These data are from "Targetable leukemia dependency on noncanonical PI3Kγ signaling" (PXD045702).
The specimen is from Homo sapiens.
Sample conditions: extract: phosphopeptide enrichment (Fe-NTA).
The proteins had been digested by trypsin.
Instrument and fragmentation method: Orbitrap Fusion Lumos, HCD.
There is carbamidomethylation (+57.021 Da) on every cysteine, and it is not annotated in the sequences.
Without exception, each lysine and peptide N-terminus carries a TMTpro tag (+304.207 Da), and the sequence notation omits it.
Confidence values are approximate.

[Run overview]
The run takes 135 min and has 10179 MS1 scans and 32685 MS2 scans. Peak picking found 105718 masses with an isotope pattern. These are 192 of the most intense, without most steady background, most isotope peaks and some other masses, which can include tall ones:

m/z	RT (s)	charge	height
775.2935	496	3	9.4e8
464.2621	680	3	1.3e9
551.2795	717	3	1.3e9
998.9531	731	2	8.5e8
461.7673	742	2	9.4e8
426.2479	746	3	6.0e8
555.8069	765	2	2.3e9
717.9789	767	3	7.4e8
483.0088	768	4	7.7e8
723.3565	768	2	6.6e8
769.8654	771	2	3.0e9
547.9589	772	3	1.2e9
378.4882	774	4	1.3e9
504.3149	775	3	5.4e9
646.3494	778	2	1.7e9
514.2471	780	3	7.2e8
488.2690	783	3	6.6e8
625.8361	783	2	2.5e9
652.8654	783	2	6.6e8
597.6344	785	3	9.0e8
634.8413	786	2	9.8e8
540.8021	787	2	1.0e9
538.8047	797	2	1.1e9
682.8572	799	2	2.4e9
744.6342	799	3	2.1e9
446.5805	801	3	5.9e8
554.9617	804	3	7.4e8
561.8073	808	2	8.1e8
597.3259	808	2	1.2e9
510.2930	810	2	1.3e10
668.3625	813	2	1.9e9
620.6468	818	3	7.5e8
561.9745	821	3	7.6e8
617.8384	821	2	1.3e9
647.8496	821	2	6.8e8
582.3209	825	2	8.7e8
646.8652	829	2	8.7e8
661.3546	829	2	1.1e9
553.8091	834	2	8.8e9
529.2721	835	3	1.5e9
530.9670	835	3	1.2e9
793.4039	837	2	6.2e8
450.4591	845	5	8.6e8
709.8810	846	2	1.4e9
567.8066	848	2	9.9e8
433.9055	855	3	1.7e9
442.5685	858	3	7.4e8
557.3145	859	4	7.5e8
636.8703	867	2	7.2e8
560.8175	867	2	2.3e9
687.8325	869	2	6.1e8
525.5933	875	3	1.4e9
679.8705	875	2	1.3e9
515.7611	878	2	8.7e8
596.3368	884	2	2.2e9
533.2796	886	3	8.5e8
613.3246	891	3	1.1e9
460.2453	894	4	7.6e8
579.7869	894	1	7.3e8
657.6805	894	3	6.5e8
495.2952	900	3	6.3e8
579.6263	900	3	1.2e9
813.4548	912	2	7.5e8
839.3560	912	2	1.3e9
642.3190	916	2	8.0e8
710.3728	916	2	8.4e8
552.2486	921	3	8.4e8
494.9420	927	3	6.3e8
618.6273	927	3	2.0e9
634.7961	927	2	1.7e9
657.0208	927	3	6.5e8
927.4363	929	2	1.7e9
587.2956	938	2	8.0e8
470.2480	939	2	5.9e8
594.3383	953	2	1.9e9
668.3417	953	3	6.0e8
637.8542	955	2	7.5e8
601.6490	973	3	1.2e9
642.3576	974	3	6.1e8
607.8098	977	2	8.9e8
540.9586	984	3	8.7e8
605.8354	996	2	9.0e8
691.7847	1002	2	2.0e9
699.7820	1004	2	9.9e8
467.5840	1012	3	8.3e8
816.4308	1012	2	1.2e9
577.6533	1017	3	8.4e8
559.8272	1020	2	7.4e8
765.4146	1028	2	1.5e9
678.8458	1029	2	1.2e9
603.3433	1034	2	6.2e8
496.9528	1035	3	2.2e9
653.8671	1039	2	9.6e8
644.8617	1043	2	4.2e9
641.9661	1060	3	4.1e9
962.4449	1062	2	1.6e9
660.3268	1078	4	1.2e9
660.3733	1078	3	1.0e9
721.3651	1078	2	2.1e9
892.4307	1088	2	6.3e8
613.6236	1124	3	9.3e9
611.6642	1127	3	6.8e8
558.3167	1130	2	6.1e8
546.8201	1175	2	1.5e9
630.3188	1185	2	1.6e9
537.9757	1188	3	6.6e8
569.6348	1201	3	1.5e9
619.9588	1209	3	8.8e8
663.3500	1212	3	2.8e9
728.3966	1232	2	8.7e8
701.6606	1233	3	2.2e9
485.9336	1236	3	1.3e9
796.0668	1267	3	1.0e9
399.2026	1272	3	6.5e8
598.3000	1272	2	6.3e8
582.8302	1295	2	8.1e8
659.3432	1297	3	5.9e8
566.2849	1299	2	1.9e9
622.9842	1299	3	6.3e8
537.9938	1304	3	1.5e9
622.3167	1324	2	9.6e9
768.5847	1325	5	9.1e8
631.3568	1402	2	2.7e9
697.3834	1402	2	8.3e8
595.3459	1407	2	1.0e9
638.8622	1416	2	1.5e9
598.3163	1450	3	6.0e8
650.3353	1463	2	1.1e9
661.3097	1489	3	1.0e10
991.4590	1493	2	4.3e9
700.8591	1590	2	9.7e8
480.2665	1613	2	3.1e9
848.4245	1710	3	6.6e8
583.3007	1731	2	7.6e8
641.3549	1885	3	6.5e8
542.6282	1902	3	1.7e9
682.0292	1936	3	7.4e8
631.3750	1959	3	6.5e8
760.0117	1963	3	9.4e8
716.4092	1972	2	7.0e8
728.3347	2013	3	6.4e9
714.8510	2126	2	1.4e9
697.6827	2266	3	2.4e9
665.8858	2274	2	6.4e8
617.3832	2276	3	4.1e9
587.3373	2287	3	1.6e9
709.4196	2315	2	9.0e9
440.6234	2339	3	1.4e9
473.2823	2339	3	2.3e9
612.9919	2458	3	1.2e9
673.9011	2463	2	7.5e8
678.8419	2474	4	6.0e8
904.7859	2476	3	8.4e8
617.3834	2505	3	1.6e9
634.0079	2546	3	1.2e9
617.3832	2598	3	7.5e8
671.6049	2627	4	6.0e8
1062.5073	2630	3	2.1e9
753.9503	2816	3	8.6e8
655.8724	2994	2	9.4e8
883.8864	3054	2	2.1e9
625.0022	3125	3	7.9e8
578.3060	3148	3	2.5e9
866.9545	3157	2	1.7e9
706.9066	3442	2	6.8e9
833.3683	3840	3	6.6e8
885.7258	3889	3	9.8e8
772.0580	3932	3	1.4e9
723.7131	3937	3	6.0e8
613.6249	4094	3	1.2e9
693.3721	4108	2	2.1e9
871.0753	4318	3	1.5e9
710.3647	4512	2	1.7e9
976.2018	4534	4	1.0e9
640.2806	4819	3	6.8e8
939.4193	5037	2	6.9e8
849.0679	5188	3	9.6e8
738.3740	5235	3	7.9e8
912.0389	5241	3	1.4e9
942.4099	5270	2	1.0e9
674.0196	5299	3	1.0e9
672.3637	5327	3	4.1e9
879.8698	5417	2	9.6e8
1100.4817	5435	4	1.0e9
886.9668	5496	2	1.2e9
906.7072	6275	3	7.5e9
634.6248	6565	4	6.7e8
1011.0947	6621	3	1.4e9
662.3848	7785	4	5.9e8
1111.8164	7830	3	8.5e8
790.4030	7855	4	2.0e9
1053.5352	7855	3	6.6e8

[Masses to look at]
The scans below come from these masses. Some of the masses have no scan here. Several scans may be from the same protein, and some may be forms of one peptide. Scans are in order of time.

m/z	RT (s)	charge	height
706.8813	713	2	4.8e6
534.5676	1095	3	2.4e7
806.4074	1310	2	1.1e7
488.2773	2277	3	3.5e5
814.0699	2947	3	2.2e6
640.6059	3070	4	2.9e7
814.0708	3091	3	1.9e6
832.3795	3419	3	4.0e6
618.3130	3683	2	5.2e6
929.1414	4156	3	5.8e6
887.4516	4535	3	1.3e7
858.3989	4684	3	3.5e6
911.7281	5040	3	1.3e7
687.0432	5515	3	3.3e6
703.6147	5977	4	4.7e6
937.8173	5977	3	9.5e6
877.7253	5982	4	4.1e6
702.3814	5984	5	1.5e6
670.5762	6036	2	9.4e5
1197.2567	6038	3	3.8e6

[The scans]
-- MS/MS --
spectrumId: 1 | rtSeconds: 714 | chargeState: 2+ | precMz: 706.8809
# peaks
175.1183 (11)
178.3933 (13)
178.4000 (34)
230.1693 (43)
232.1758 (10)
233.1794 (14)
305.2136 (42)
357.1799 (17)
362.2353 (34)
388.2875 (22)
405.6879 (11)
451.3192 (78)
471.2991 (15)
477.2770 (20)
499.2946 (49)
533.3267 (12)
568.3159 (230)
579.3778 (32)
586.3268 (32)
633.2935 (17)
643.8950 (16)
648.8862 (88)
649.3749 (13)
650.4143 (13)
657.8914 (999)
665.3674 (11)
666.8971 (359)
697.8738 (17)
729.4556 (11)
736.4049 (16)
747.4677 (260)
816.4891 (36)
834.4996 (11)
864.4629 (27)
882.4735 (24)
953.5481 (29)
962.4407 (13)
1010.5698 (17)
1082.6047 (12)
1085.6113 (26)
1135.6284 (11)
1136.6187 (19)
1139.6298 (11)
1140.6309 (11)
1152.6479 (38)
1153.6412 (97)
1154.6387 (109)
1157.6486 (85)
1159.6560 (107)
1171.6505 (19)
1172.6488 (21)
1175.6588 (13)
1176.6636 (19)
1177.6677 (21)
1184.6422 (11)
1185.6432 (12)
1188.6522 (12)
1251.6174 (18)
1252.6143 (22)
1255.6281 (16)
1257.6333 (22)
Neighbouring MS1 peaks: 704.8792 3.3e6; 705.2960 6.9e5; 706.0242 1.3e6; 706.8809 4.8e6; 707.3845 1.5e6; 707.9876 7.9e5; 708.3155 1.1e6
Plausible peptides:
  GHS[+79.9663]PAQK	confident
Peak annotations:
305.2136,cleaved tag
362.2353,b1
451.3192,y1
471.2991,a2
477.2770,y6-H3PO4++
499.2946,b2
568.3159,b3-H3PO4
579.3778,y2
650.4143,y3
657.8914,parent-H3PO4++
665.3674,b4-H3PO4
697.8738,parent-H2O++
729.4556,y4-H2O
736.4049,b5-H3PO4
747.4677,y4
816.4891,y5-H3PO4
864.4629,b6-H3PO4
953.5481,y6-H3PO4
962.4407,b6

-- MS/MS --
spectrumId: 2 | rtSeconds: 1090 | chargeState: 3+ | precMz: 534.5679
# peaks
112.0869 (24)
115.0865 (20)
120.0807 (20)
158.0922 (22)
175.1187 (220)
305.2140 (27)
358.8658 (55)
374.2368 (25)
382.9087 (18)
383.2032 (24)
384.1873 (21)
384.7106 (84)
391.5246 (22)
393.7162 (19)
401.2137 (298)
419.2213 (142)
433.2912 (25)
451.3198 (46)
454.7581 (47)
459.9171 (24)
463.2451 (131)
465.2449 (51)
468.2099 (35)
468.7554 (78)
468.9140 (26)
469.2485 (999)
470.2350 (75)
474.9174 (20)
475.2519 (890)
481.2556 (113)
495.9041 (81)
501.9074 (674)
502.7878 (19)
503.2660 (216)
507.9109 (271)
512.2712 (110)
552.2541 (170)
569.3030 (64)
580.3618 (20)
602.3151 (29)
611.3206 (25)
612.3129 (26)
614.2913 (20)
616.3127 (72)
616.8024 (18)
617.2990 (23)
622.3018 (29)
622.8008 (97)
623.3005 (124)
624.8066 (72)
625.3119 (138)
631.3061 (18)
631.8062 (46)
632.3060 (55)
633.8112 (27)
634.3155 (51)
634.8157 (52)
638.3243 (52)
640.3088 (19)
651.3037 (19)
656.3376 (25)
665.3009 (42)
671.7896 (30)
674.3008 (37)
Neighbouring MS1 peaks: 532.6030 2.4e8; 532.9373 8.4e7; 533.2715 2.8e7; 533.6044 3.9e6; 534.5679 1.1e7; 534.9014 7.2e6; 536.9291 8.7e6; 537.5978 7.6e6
Plausible peptides:
  CFRS[+79.9663]VS[+79.9663]PER	confident
Peak annotations:
112.0869,R-NH3 immonium
120.0807,F immonium
158.0922,y1-NH3
175.1187,y1
305.2140,cleaved tag
383.2032,y3-H2O
384.1873,y3-NH3
384.7106,b3++
401.2137,y3
419.2213,b4-H3PO4++
465.2449,b1
468.2099,b4++
468.7554,b5-H3PO4++
470.2350,y4-H3PO4
501.9074,parent-H3PO4+++
552.2541,b6-H3PO4++
569.3030,y5-H3PO4
612.3129,b2
665.3009,b8-H3PO4++

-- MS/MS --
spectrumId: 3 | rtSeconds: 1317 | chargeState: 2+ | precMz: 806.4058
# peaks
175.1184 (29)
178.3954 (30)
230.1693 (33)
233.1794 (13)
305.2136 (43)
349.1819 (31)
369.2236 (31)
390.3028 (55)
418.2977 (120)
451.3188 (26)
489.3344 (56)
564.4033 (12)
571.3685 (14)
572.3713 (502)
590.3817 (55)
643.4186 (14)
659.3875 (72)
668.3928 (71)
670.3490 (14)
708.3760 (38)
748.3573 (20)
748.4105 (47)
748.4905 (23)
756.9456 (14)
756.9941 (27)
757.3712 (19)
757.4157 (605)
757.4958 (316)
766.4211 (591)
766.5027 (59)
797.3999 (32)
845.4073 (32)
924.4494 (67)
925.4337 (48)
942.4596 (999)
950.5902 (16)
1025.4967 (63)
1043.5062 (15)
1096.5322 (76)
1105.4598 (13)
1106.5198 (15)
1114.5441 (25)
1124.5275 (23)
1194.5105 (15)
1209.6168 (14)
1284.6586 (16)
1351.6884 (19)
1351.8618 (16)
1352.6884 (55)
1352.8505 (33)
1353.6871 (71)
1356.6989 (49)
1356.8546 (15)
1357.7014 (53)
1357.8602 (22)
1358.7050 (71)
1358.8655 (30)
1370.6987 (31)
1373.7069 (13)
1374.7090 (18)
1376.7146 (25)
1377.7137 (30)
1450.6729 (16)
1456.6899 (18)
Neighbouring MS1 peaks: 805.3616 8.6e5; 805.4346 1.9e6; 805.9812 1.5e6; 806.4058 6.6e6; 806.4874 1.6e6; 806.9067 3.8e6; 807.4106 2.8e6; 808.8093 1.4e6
Plausible peptides:
  LAT[+79.9663]PPAAQESSR	confident
Peak annotations:
175.1184,y1
305.2136,cleaved tag
349.1819,y3
390.3028,a1
418.2977,b1
489.3344,b2
572.3713,b3-H3PO4
670.3490,b3
748.3573,y7
757.4157,parent-H3PO4++
797.3999,parent-H2O++
845.4073,y8
924.4494,y9-H2O
925.4337,y9-NH3
942.4596,y9
1025.4967,y10-H3PO4
1096.5322,y11-H3PO4
1105.4598,y10-H2O
1194.5105,y11

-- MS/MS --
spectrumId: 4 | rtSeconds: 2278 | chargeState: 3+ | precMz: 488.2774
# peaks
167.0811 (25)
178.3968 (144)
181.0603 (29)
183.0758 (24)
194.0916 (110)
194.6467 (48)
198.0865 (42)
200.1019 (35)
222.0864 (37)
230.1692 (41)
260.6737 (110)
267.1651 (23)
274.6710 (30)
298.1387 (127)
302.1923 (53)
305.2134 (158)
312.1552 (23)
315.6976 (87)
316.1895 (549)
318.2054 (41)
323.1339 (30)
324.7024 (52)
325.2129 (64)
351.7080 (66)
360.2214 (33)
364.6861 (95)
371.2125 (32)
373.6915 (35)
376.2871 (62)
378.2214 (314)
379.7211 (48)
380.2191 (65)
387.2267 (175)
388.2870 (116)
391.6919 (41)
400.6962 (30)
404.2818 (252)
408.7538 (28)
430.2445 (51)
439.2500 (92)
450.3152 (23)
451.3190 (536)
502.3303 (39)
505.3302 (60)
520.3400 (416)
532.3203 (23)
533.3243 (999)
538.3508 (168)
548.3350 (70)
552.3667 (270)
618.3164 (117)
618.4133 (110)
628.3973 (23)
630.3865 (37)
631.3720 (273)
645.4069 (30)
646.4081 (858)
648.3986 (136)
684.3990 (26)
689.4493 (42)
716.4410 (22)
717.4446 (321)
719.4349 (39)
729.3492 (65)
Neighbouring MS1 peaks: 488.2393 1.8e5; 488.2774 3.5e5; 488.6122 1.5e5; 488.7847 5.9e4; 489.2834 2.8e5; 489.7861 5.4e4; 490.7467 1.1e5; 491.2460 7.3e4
Plausible peptides:
  VELAQS[+79.9663]K	confident
Peak annotations:
200.1019,int. AQ
260.6737,y2-H3PO4++
305.2134,cleaved tag
324.7024,y3-H3PO4++
360.2214,y4-H3PO4++
364.6861,y3-H2O++
373.6915,y3++
376.2871,a1
400.6962,y4-NH3++
404.2818,b1
451.3190,y1
505.3302,a2
520.3400,y2-H3PO4
533.3243,b2
618.3164,y2
618.4133,a3
628.3973,b3-H2O
646.4081,b3
648.3986,y3-H3PO4
689.4493,a4
717.4446,b4
719.4349,y4-H3PO4
729.3492,y3-NH3

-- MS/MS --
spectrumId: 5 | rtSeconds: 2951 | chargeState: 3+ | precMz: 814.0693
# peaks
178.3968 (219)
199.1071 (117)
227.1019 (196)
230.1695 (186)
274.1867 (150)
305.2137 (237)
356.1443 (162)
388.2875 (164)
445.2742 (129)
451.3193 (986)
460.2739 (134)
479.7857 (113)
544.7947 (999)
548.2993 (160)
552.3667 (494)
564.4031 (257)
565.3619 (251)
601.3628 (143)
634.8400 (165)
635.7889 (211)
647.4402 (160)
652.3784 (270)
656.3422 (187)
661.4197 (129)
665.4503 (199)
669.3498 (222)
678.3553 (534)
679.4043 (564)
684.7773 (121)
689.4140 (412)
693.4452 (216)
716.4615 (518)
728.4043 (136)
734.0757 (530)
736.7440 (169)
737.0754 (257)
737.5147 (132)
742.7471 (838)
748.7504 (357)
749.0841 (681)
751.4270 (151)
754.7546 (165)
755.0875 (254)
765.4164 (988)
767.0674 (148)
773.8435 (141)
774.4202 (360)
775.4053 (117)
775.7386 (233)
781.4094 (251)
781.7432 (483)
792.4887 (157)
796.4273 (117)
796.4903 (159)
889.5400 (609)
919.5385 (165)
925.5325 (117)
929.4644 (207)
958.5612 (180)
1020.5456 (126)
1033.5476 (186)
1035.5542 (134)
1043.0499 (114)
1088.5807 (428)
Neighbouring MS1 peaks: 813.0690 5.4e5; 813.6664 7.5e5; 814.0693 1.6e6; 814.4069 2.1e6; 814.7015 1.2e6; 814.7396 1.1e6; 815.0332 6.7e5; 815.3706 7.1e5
Plausible peptides:
  RTCPSLS[+79.9663]PTS[+79.9663]PLNNK	probable
Peak annotations:
305.2137,cleaved tag
445.2742,y5++
451.3193,y1
479.7857,y6-H3PO4++
544.7947,b7-H3PO4++
565.3619,y2
679.4043,y3
781.4094,parent-H3PO4+++
781.7432,parent-H3PO4+++ iso1
792.4887,y4
889.5400,y5
958.5612,y6-H3PO4
1088.5807,b7-H3PO4

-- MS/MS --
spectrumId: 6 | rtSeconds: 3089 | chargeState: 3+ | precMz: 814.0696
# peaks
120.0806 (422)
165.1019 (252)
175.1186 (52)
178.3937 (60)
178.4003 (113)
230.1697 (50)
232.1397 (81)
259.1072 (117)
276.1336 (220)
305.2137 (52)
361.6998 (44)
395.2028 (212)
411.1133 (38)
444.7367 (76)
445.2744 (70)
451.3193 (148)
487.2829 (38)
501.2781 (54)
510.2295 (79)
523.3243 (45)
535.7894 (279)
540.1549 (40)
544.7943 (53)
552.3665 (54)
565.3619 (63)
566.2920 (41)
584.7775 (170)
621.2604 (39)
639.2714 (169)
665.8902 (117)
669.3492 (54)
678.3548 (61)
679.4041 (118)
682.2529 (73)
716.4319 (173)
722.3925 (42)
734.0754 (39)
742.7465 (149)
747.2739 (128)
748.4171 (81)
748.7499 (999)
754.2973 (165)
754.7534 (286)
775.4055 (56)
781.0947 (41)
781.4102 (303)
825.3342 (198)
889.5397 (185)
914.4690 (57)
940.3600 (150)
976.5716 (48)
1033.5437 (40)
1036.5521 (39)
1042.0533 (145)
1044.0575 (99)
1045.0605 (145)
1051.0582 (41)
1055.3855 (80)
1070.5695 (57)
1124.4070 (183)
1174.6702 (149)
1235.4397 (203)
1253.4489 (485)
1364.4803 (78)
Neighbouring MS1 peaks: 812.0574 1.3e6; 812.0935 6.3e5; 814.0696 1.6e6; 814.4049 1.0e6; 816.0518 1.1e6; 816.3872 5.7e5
The same precursor as scan 5, but 2 min later. A modification may sit on another residue here, which would move the fragments between the two sites. The peaks in common include that scan's y1, y2, y3, y5 and y5++.
Plausible peptides:
  RTCPS[+79.9663]LS[+79.9663]PTSPLNNK	confident
Peak annotations:
305.2137,cleaved tag
361.6998,b3++
444.7367,b5-H3PO4++
445.2744,y5++
451.3193,y1
501.2781,b6-H3PO4++
565.3619,y2
584.7775,b7-H3PO4++
679.4041,y3
722.3925,b3
781.4102,parent-H3PO4+++
889.5397,y5
976.5716,y6
1174.6702,y8

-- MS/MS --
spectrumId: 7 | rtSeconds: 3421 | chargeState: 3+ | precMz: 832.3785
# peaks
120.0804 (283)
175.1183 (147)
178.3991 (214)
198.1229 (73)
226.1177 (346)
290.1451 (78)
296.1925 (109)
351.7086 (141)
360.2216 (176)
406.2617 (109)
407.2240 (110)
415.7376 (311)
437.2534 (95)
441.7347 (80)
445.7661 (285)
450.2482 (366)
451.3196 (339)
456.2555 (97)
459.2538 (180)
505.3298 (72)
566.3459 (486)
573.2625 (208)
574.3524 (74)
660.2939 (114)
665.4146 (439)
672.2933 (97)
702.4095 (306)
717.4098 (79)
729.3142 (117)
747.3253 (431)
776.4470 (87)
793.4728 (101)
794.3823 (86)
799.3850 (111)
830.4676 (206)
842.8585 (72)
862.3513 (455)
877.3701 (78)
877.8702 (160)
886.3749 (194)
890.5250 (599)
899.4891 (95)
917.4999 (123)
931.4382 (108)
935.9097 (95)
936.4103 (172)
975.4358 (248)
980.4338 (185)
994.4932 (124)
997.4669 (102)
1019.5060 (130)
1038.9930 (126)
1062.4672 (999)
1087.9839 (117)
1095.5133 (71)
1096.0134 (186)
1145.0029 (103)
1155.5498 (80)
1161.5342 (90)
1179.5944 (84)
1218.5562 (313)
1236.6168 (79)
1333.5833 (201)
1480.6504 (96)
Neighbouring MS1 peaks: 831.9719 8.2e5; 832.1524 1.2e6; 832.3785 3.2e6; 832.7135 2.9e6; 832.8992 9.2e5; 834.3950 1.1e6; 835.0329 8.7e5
Plausible peptides:
  TVS[+79.9663]QQSFDGVSLDSSGPEDR	confident
Peak annotations:
120.0804,F immonium
175.1183,y1
290.1451,y2
406.2617,b1
505.3298,b2
573.2625,y5
574.3524,b3-H3PO4
660.2939,y6
702.4095,b4-H3PO4
729.3142,y7-H2O
747.3253,y7
830.4676,b5-H3PO4
862.3513,y8
917.4999,b6-H3PO4
975.4358,y9
997.4669,b6-H2O
1062.4672,y10
1161.5342,y11
1179.5944,b8-H3PO4
1218.5562,y12
1236.6168,b9-H3PO4
1333.5833,y13
1480.6504,y14

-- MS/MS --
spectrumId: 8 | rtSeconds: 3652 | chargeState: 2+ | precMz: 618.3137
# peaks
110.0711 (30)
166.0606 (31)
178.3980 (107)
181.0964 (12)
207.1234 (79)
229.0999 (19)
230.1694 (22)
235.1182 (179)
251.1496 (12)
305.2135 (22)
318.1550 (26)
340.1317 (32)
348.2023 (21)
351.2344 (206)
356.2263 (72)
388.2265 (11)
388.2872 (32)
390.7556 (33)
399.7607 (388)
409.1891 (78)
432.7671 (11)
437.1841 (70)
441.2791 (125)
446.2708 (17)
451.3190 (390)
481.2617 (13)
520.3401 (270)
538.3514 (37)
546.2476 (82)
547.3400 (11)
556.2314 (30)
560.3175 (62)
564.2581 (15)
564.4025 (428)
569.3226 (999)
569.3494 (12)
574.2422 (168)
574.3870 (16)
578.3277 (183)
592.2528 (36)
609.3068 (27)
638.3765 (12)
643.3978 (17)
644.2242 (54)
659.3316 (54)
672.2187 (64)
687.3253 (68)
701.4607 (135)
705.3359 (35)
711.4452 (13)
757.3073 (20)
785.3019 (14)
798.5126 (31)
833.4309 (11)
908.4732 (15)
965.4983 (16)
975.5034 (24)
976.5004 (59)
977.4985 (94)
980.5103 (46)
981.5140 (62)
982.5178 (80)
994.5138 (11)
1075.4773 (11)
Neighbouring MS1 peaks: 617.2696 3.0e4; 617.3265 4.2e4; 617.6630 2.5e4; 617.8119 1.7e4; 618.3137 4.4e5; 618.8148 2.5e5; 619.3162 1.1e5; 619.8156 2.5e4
Plausible peptides: no reliable match

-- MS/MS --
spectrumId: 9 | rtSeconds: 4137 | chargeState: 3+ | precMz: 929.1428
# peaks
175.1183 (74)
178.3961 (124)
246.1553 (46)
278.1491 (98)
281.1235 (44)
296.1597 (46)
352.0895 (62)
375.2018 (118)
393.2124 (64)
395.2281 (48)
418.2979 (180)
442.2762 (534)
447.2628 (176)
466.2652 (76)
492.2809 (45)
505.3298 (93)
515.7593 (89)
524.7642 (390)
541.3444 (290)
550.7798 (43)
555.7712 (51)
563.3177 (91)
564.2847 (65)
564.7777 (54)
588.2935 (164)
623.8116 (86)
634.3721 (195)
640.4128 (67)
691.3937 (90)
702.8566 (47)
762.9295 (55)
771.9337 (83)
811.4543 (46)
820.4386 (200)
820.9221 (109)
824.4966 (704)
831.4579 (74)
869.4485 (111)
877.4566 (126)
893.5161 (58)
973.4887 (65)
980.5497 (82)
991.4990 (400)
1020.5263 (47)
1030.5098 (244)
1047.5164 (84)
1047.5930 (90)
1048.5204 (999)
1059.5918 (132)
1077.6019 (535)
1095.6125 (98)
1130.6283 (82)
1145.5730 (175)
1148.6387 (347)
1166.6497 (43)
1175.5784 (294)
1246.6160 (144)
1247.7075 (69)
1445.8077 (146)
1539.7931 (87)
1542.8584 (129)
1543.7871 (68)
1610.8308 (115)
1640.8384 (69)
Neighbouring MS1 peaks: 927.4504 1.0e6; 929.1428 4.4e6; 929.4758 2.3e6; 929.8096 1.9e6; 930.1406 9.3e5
Plausible peptides:
  LSEGEGNGPPPTVAPS[+79.9663]SPSVVPVAR	likely
  LSEGEGNGPPPTVAPSS[+79.9663]PSVVPVAR	unlikely
Peak annotations, taking the likeliest candidate:
175.1183,y1
246.1553,y2
278.1491,int. PPT-H2O
296.1597,int. PPT
352.0895,int. PS[+79.9663]S
393.2124,int. PPPT
395.2281,int. PPTV
418.2979,b1
442.2762,y4
447.2628,y9-H2O++
466.2652,int. PPTVA
492.2809,int. PPPTV
505.3298,b2
541.3444,y5
563.3177,int. PPPTVA
588.2935,y11++
623.8116,y12++
634.3721,b3
640.4128,y6
691.3937,b4
771.9337,y16-H3PO4++
820.4386,b5
820.9221,y16++
824.4966,y8
869.4485,y17++
877.4566,b6
893.5161,y9-H2O
973.4887,b7-H2O
980.5497,y10-H3PO4
991.4990,b7
1020.5263,a8
1030.5098,b8-H2O
1048.5204,b8
1077.6019,y11-H3PO4
1145.5730,b9
1148.6387,y12-H3PO4
1175.5784,y11
1246.6160,y12
1247.7075,y13-H3PO4
1445.8077,y15-H3PO4
1539.7931,b13
1542.8584,y16-H3PO4
1543.7871,y15
1610.8308,b14
1640.8384,y16

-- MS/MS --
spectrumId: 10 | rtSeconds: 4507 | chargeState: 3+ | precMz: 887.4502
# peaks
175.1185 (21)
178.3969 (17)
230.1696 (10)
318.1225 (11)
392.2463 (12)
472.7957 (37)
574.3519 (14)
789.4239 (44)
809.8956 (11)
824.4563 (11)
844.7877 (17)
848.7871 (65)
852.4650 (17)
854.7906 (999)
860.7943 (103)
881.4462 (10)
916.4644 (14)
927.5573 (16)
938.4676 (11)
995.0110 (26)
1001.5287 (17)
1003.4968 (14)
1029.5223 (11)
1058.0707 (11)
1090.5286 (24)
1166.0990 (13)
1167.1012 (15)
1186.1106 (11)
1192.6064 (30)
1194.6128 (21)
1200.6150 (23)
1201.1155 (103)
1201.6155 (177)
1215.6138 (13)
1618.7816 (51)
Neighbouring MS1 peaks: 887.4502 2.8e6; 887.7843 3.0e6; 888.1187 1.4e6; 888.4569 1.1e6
Plausible peptides:
  SIS[+79.9663]LTRPGSSSLSSGPNSILCR	confident
Peak annotations:
175.1185,y1
318.1225,y2-NH3
392.2463,b1
472.7957,b6-H3PO4++
574.3519,b3-H3PO4
809.8956,y16++
852.4650,b15-H3PO4++
854.7906,parent-H3PO4+++
881.4462,parent-H2O+++
916.4644,y8
938.4676,y18++
995.0110,y19++
1001.5287,b18-H3PO4++
1003.4968,y9
1029.5223,y20-H3PO4++
1058.0707,b19-H3PO4++
1090.5286,y10
1618.7816,y16

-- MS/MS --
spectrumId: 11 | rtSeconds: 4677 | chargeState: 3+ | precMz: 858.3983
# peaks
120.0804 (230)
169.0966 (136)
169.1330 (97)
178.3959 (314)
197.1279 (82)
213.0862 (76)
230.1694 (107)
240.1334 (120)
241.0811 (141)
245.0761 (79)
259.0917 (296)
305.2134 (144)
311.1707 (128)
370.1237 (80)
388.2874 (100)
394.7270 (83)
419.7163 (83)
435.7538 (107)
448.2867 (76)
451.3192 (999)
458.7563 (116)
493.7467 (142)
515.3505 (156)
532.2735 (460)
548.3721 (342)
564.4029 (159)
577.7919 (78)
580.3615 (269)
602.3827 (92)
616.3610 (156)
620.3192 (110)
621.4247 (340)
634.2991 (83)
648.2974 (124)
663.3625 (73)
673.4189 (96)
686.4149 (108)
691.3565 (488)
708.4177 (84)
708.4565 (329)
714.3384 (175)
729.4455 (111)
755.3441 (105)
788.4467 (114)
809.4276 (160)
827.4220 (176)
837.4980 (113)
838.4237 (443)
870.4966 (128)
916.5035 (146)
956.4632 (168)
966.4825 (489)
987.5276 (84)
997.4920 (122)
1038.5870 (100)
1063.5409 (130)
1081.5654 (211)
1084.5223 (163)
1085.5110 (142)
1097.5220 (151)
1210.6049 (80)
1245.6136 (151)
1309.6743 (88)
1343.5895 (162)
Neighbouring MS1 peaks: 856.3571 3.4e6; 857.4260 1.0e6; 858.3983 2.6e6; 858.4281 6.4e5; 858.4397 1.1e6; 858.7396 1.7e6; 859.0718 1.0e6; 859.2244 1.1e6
Plausible peptides:
  GEEAFQMS[+79.9663]EVDEESGLK	probable
Peak annotations:
120.0804,F immonium
241.0811,int. EE-H2O
245.0761,int. DE
259.0917,int. EE
305.2134,cleaved tag
451.3192,y1
564.4029,y2
620.3192,b3
621.4247,y3
663.3625,a4
691.3565,b4
708.4565,y4
837.4980,y5
838.4237,b5
966.4825,b6
1081.5654,y7
1097.5220,b7
1309.6743,y9

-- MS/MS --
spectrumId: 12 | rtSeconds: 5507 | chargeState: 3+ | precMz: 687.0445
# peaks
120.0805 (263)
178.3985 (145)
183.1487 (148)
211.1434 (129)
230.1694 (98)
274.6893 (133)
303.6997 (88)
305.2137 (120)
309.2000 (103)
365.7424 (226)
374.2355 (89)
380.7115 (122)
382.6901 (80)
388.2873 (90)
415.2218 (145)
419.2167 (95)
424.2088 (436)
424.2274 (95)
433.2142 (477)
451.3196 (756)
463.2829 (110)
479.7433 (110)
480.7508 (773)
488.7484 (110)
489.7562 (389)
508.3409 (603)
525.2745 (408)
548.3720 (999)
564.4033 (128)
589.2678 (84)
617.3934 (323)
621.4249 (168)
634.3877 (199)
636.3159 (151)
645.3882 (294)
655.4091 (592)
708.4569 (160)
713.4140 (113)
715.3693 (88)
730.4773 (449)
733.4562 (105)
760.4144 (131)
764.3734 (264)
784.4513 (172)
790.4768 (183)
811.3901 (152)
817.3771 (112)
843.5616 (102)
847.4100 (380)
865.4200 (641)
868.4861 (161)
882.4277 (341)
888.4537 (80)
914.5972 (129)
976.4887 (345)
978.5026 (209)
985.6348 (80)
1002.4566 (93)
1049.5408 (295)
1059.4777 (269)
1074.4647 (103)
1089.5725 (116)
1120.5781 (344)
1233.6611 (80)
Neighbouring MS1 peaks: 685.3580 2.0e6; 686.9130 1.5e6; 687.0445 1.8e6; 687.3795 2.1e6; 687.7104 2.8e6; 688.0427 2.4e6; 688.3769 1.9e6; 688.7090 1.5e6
Plausible peptides:
  S[+79.9663]PLEAPLVCSGLK	probable
Peak annotations:
305.2137,cleaved tag
451.3196,y1
564.4033,y2
621.4249,y3
708.4569,y4
713.4140,b4-H3PO4
784.4513,b5-H3PO4
811.3901,b4
868.4861,y5
882.4277,b5

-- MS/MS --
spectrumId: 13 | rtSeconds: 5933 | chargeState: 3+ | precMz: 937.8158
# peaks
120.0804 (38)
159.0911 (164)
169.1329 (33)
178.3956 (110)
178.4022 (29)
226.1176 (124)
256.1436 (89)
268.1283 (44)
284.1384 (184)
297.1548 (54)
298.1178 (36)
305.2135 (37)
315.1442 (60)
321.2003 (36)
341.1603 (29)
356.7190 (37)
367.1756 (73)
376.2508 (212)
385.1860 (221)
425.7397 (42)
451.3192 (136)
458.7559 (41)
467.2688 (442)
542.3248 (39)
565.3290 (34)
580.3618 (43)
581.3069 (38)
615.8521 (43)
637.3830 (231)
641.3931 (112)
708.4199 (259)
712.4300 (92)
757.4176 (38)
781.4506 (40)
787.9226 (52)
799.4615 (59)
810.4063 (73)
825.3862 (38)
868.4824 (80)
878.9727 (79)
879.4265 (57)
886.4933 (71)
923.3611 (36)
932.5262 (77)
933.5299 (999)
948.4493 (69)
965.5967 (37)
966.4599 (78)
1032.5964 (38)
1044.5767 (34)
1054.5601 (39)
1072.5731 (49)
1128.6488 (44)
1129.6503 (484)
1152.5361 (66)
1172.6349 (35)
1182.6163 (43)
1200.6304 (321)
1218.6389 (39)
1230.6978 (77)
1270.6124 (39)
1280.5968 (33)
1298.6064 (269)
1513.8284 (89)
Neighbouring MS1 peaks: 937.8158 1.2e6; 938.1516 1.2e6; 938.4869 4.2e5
Plausible peptides:
  APS[+79.9663]VASSWQPWTPVPQAGEK	confident
Peak annotations:
159.0911,W immonium
226.1176,int. QP
256.1436,int. PW-CO
284.1384,int. PW
297.1548,int. PQA
305.2135,cleaved tag
315.1442,int. WQ
367.1756,int. PWT-H2O
376.2508,b1
385.1860,int. PWT
451.3192,y1
458.7559,y6-NH3++
467.2688,y6++
542.3248,b3-H3PO4
565.3290,y8++
580.3618,y2
581.3069,int. PWTPV
615.8521,y9++
637.3830,y3
641.3931,b4-H3PO4
708.4199,y4
712.4300,b5-H3PO4
757.4176,y11++
799.4615,b6-H3PO4
810.4063,b5
879.4265,b6-H2O
886.4933,b7-H3PO4
933.5299,y6
966.4599,b7-H2O
1032.5964,y7
1072.5731,b8-H3PO4
1129.6503,y8
1152.5361,b8-H2O
1200.6304,b9-H3PO4
1230.6978,y9
1270.6124,a9
1280.5968,b9-H2O
1298.6064,b9
1513.8284,y11

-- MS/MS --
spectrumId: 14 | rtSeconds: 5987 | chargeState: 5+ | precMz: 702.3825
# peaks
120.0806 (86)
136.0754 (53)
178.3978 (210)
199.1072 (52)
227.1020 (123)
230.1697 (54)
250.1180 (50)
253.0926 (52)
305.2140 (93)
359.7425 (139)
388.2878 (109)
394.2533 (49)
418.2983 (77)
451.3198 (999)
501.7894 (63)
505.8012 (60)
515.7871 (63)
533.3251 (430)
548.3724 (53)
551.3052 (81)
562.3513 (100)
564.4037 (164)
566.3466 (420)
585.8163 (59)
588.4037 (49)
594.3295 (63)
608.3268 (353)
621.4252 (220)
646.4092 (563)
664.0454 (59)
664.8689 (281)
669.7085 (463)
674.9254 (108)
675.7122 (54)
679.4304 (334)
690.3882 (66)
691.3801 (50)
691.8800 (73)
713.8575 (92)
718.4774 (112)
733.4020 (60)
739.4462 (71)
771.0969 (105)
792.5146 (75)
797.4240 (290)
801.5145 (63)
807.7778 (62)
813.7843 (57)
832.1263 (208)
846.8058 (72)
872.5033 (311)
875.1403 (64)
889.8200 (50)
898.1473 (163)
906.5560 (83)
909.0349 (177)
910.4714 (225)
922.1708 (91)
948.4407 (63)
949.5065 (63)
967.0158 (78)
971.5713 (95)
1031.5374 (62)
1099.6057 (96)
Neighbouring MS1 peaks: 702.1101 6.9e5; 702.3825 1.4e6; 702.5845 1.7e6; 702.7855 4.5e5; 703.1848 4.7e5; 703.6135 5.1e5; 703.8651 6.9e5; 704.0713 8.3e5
Plausible peptides:
  IDLPEVQIEHDPELEKES[+79.9663]PGLK	confident
Peak annotations:
199.1072,int. PE-CO
227.1020,int. PE
253.0926,int. HD
305.2140,cleaved tag
359.7425,y4++
394.2533,y5-H3PO4++
418.2983,b1
451.3198,y1
533.3251,b2
562.3513,int. EK
564.4037,y2
621.4252,y3
646.4092,b3
674.9254,y7-H3PO4++
718.4774,y4
739.4462,y8-H3PO4++
797.4240,b11++
832.1263,b16+++
872.5033,b5
875.1403,b17+++
909.0349,y11-H3PO4++
910.4714,b13++
949.5065,y11-NH3++
967.0158,b14++
971.5713,b6
1031.5374,b15++
1099.6057,y14-H3PO4++

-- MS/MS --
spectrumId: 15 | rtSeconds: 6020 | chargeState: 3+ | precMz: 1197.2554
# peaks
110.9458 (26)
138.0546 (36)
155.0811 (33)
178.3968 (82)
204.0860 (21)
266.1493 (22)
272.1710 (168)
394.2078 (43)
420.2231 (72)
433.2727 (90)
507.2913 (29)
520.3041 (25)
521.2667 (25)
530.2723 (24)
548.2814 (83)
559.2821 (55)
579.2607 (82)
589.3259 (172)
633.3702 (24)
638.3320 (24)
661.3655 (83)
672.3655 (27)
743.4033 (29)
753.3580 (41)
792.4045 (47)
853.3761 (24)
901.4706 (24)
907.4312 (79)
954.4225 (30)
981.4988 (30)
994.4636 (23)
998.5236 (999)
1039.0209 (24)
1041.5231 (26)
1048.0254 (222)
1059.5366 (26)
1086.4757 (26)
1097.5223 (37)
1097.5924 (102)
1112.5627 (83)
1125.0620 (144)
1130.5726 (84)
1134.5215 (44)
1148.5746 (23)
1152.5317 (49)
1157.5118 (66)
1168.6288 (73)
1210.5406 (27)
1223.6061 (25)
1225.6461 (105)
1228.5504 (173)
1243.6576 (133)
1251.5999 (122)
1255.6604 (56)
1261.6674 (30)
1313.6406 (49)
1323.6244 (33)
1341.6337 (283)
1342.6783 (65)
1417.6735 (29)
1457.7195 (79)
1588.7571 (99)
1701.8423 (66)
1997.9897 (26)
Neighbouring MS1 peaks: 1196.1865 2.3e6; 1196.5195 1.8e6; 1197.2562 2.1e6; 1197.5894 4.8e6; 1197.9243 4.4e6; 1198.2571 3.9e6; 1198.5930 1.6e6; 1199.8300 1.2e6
Plausible peptides:
  QSS[+79.9663]PSTNAALPGPPAQLMDSSAVPGTALGTEPR	confident
Peak annotations:
155.0811,int. PG
266.1493,int. PPA
272.1710,y2
394.2078,int. PPAQ
420.2231,int. PGPPA
433.2727,b1
507.2913,int. PPAQL
520.3041,b2
548.2814,int. PGPPAQ
559.2821,y5
589.3259,b3-H3PO4
638.3320,int. PPAQLM
672.3655,y6
743.4033,y7
853.3761,b5-H2O
901.4706,y9
954.4225,b6-H2O
981.4988,y10-NH3
998.5236,y10
1039.0209,y21-H2O++
1048.0254,y21++
1059.5366,b8-H3PO4
1086.4757,b7
1097.5924,y11
1125.0620,y23++
1130.5726,b9-H3PO4
1157.5118,b8
1168.6288,y12
1210.5406,b9-H2O
1228.5504,b9
1243.6576,b10-H3PO4
1255.6604,y13
1313.6406,a10
1323.6244,b10-H2O
1341.6337,b10
1457.7195,y15
1588.7571,y16
1701.8423,y17
1997.9897,y20

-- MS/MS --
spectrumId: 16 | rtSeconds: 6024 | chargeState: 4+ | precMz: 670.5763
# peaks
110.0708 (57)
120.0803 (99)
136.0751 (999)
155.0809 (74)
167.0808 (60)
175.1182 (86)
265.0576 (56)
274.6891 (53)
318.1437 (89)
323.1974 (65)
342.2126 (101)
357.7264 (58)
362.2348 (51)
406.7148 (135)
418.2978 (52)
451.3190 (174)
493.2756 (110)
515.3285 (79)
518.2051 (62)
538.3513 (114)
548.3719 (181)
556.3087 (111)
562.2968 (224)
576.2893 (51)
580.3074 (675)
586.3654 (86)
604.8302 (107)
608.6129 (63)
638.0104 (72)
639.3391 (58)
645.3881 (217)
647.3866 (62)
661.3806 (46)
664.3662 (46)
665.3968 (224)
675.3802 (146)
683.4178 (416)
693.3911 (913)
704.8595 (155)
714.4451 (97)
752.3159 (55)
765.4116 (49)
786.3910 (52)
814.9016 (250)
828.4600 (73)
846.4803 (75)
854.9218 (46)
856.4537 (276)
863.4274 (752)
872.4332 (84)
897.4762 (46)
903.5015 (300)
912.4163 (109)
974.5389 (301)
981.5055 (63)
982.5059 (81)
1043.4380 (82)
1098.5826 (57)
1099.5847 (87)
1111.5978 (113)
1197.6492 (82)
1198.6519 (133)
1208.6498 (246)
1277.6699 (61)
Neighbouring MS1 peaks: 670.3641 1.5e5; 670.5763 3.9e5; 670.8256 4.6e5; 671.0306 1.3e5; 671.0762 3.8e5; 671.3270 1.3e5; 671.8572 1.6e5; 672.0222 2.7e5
Plausible peptides:
  GMSIYPGYMS[+79.9663]PHAGYPAGGLLR	confident
Peak annotations:
110.0708,H immonium
136.0751,Y immonium
155.0809,int. PG
175.1182,y1
265.0576,int. S[+79.9663]P
318.1437,int. YPG
342.2126,y7++
362.2348,b1
493.2756,b2
515.3285,y5
562.2968,b3-H2O
580.3074,b3
586.3654,y6
604.8302,y12++
608.6129,y17+++
639.3391,y13-H3PO4++
665.3968,a4
675.3802,b4-H2O
683.4178,y7
693.3911,b4
704.8595,y14-H3PO4++
786.3910,y15-H3PO4++
814.9016,y16-H3PO4++
828.4600,a5
846.4803,y8
856.4537,b5
863.4274,y17-H3PO4++
903.5015,y9
912.4163,y17++
974.5389,y10
1111.5978,y11
1208.6498,y12
1277.6699,y13-H3PO4

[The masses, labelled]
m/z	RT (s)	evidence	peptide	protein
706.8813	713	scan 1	GHS[+79.9663]PAQK	ZNF638
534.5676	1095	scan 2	CFRS[+79.9663]VS[+79.9663]PER	ZNF638
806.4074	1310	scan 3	LAT[+79.9663]PPAAQESSR	RAD54L2
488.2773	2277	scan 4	VELAQS[+79.9663]K	ZNF638
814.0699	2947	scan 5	RTCPSLS[+79.9663]PTS[+79.9663]PLNNK	PIAS1
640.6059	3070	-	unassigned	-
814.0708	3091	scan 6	RTCPS[+79.9663]LS[+79.9663]PTSPLNNK	PIAS1
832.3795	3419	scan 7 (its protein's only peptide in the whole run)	TVS[+79.9663]QQSFDGVSLDSSGPEDR	BLTP3A (rests on one peptide)
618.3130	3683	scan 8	unassigned	-
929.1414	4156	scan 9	LSEGEGNGPPPTVAPS[+79.9663]SPSVVPVAR (site uncertain)	TBC1D2B
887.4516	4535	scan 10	SIS[+79.9663]LTRPGSSSLSSGPNSILCR	PLEKHA2
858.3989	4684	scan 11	GEEAFQMS[+79.9663]EVDEESGLK	ZNF638
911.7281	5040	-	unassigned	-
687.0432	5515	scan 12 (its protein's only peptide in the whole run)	S[+79.9663]PLEAPLVCSGLK	SENP5 (rests on one peptide)
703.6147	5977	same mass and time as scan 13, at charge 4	APS[+79.9663]VASSWQPWTPVPQAGEK	PLEKHA2
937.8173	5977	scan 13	APS[+79.9663]VASSWQPWTPVPQAGEK	PLEKHA2
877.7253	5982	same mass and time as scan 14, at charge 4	IDLPEVQIEHDPELEKES[+79.9663]PGLK	ZNF638
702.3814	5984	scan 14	IDLPEVQIEHDPELEKES[+79.9663]PGLK	ZNF638
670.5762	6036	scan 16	GMSIYPGYMS[+79.9663]PHAGYPAGGLLR	RAD54L2
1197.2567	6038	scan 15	QSS[+79.9663]PSTNAALPGPPAQLMDSSAVPGTALGTEPR	RAD54L2

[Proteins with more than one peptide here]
- Scans 1, 2, 4, 11 and 14: 5 peptides of Zinc finger protein 638 (ZNF638, Q14966). These scans cover residues 555-563, 603-609, 1083-1104, 1792-1798 and 1875-1891 of its 1978 residues.
- Scans 3, 15 and 16: 3 peptides of Helicase ARIP4 (RAD54L2, Q9Y4B4). These scans cover residues 1193-1225, 1258-1269 and 1412-1433 of its 1467 residues.
- Scans 10 and 13: 2 peptides of Pleckstrin homology domain-containing family A member 2 (PLEKHA2, Q9HB19). These scans cover residues 312-333 and 347-366 of its 425 residues.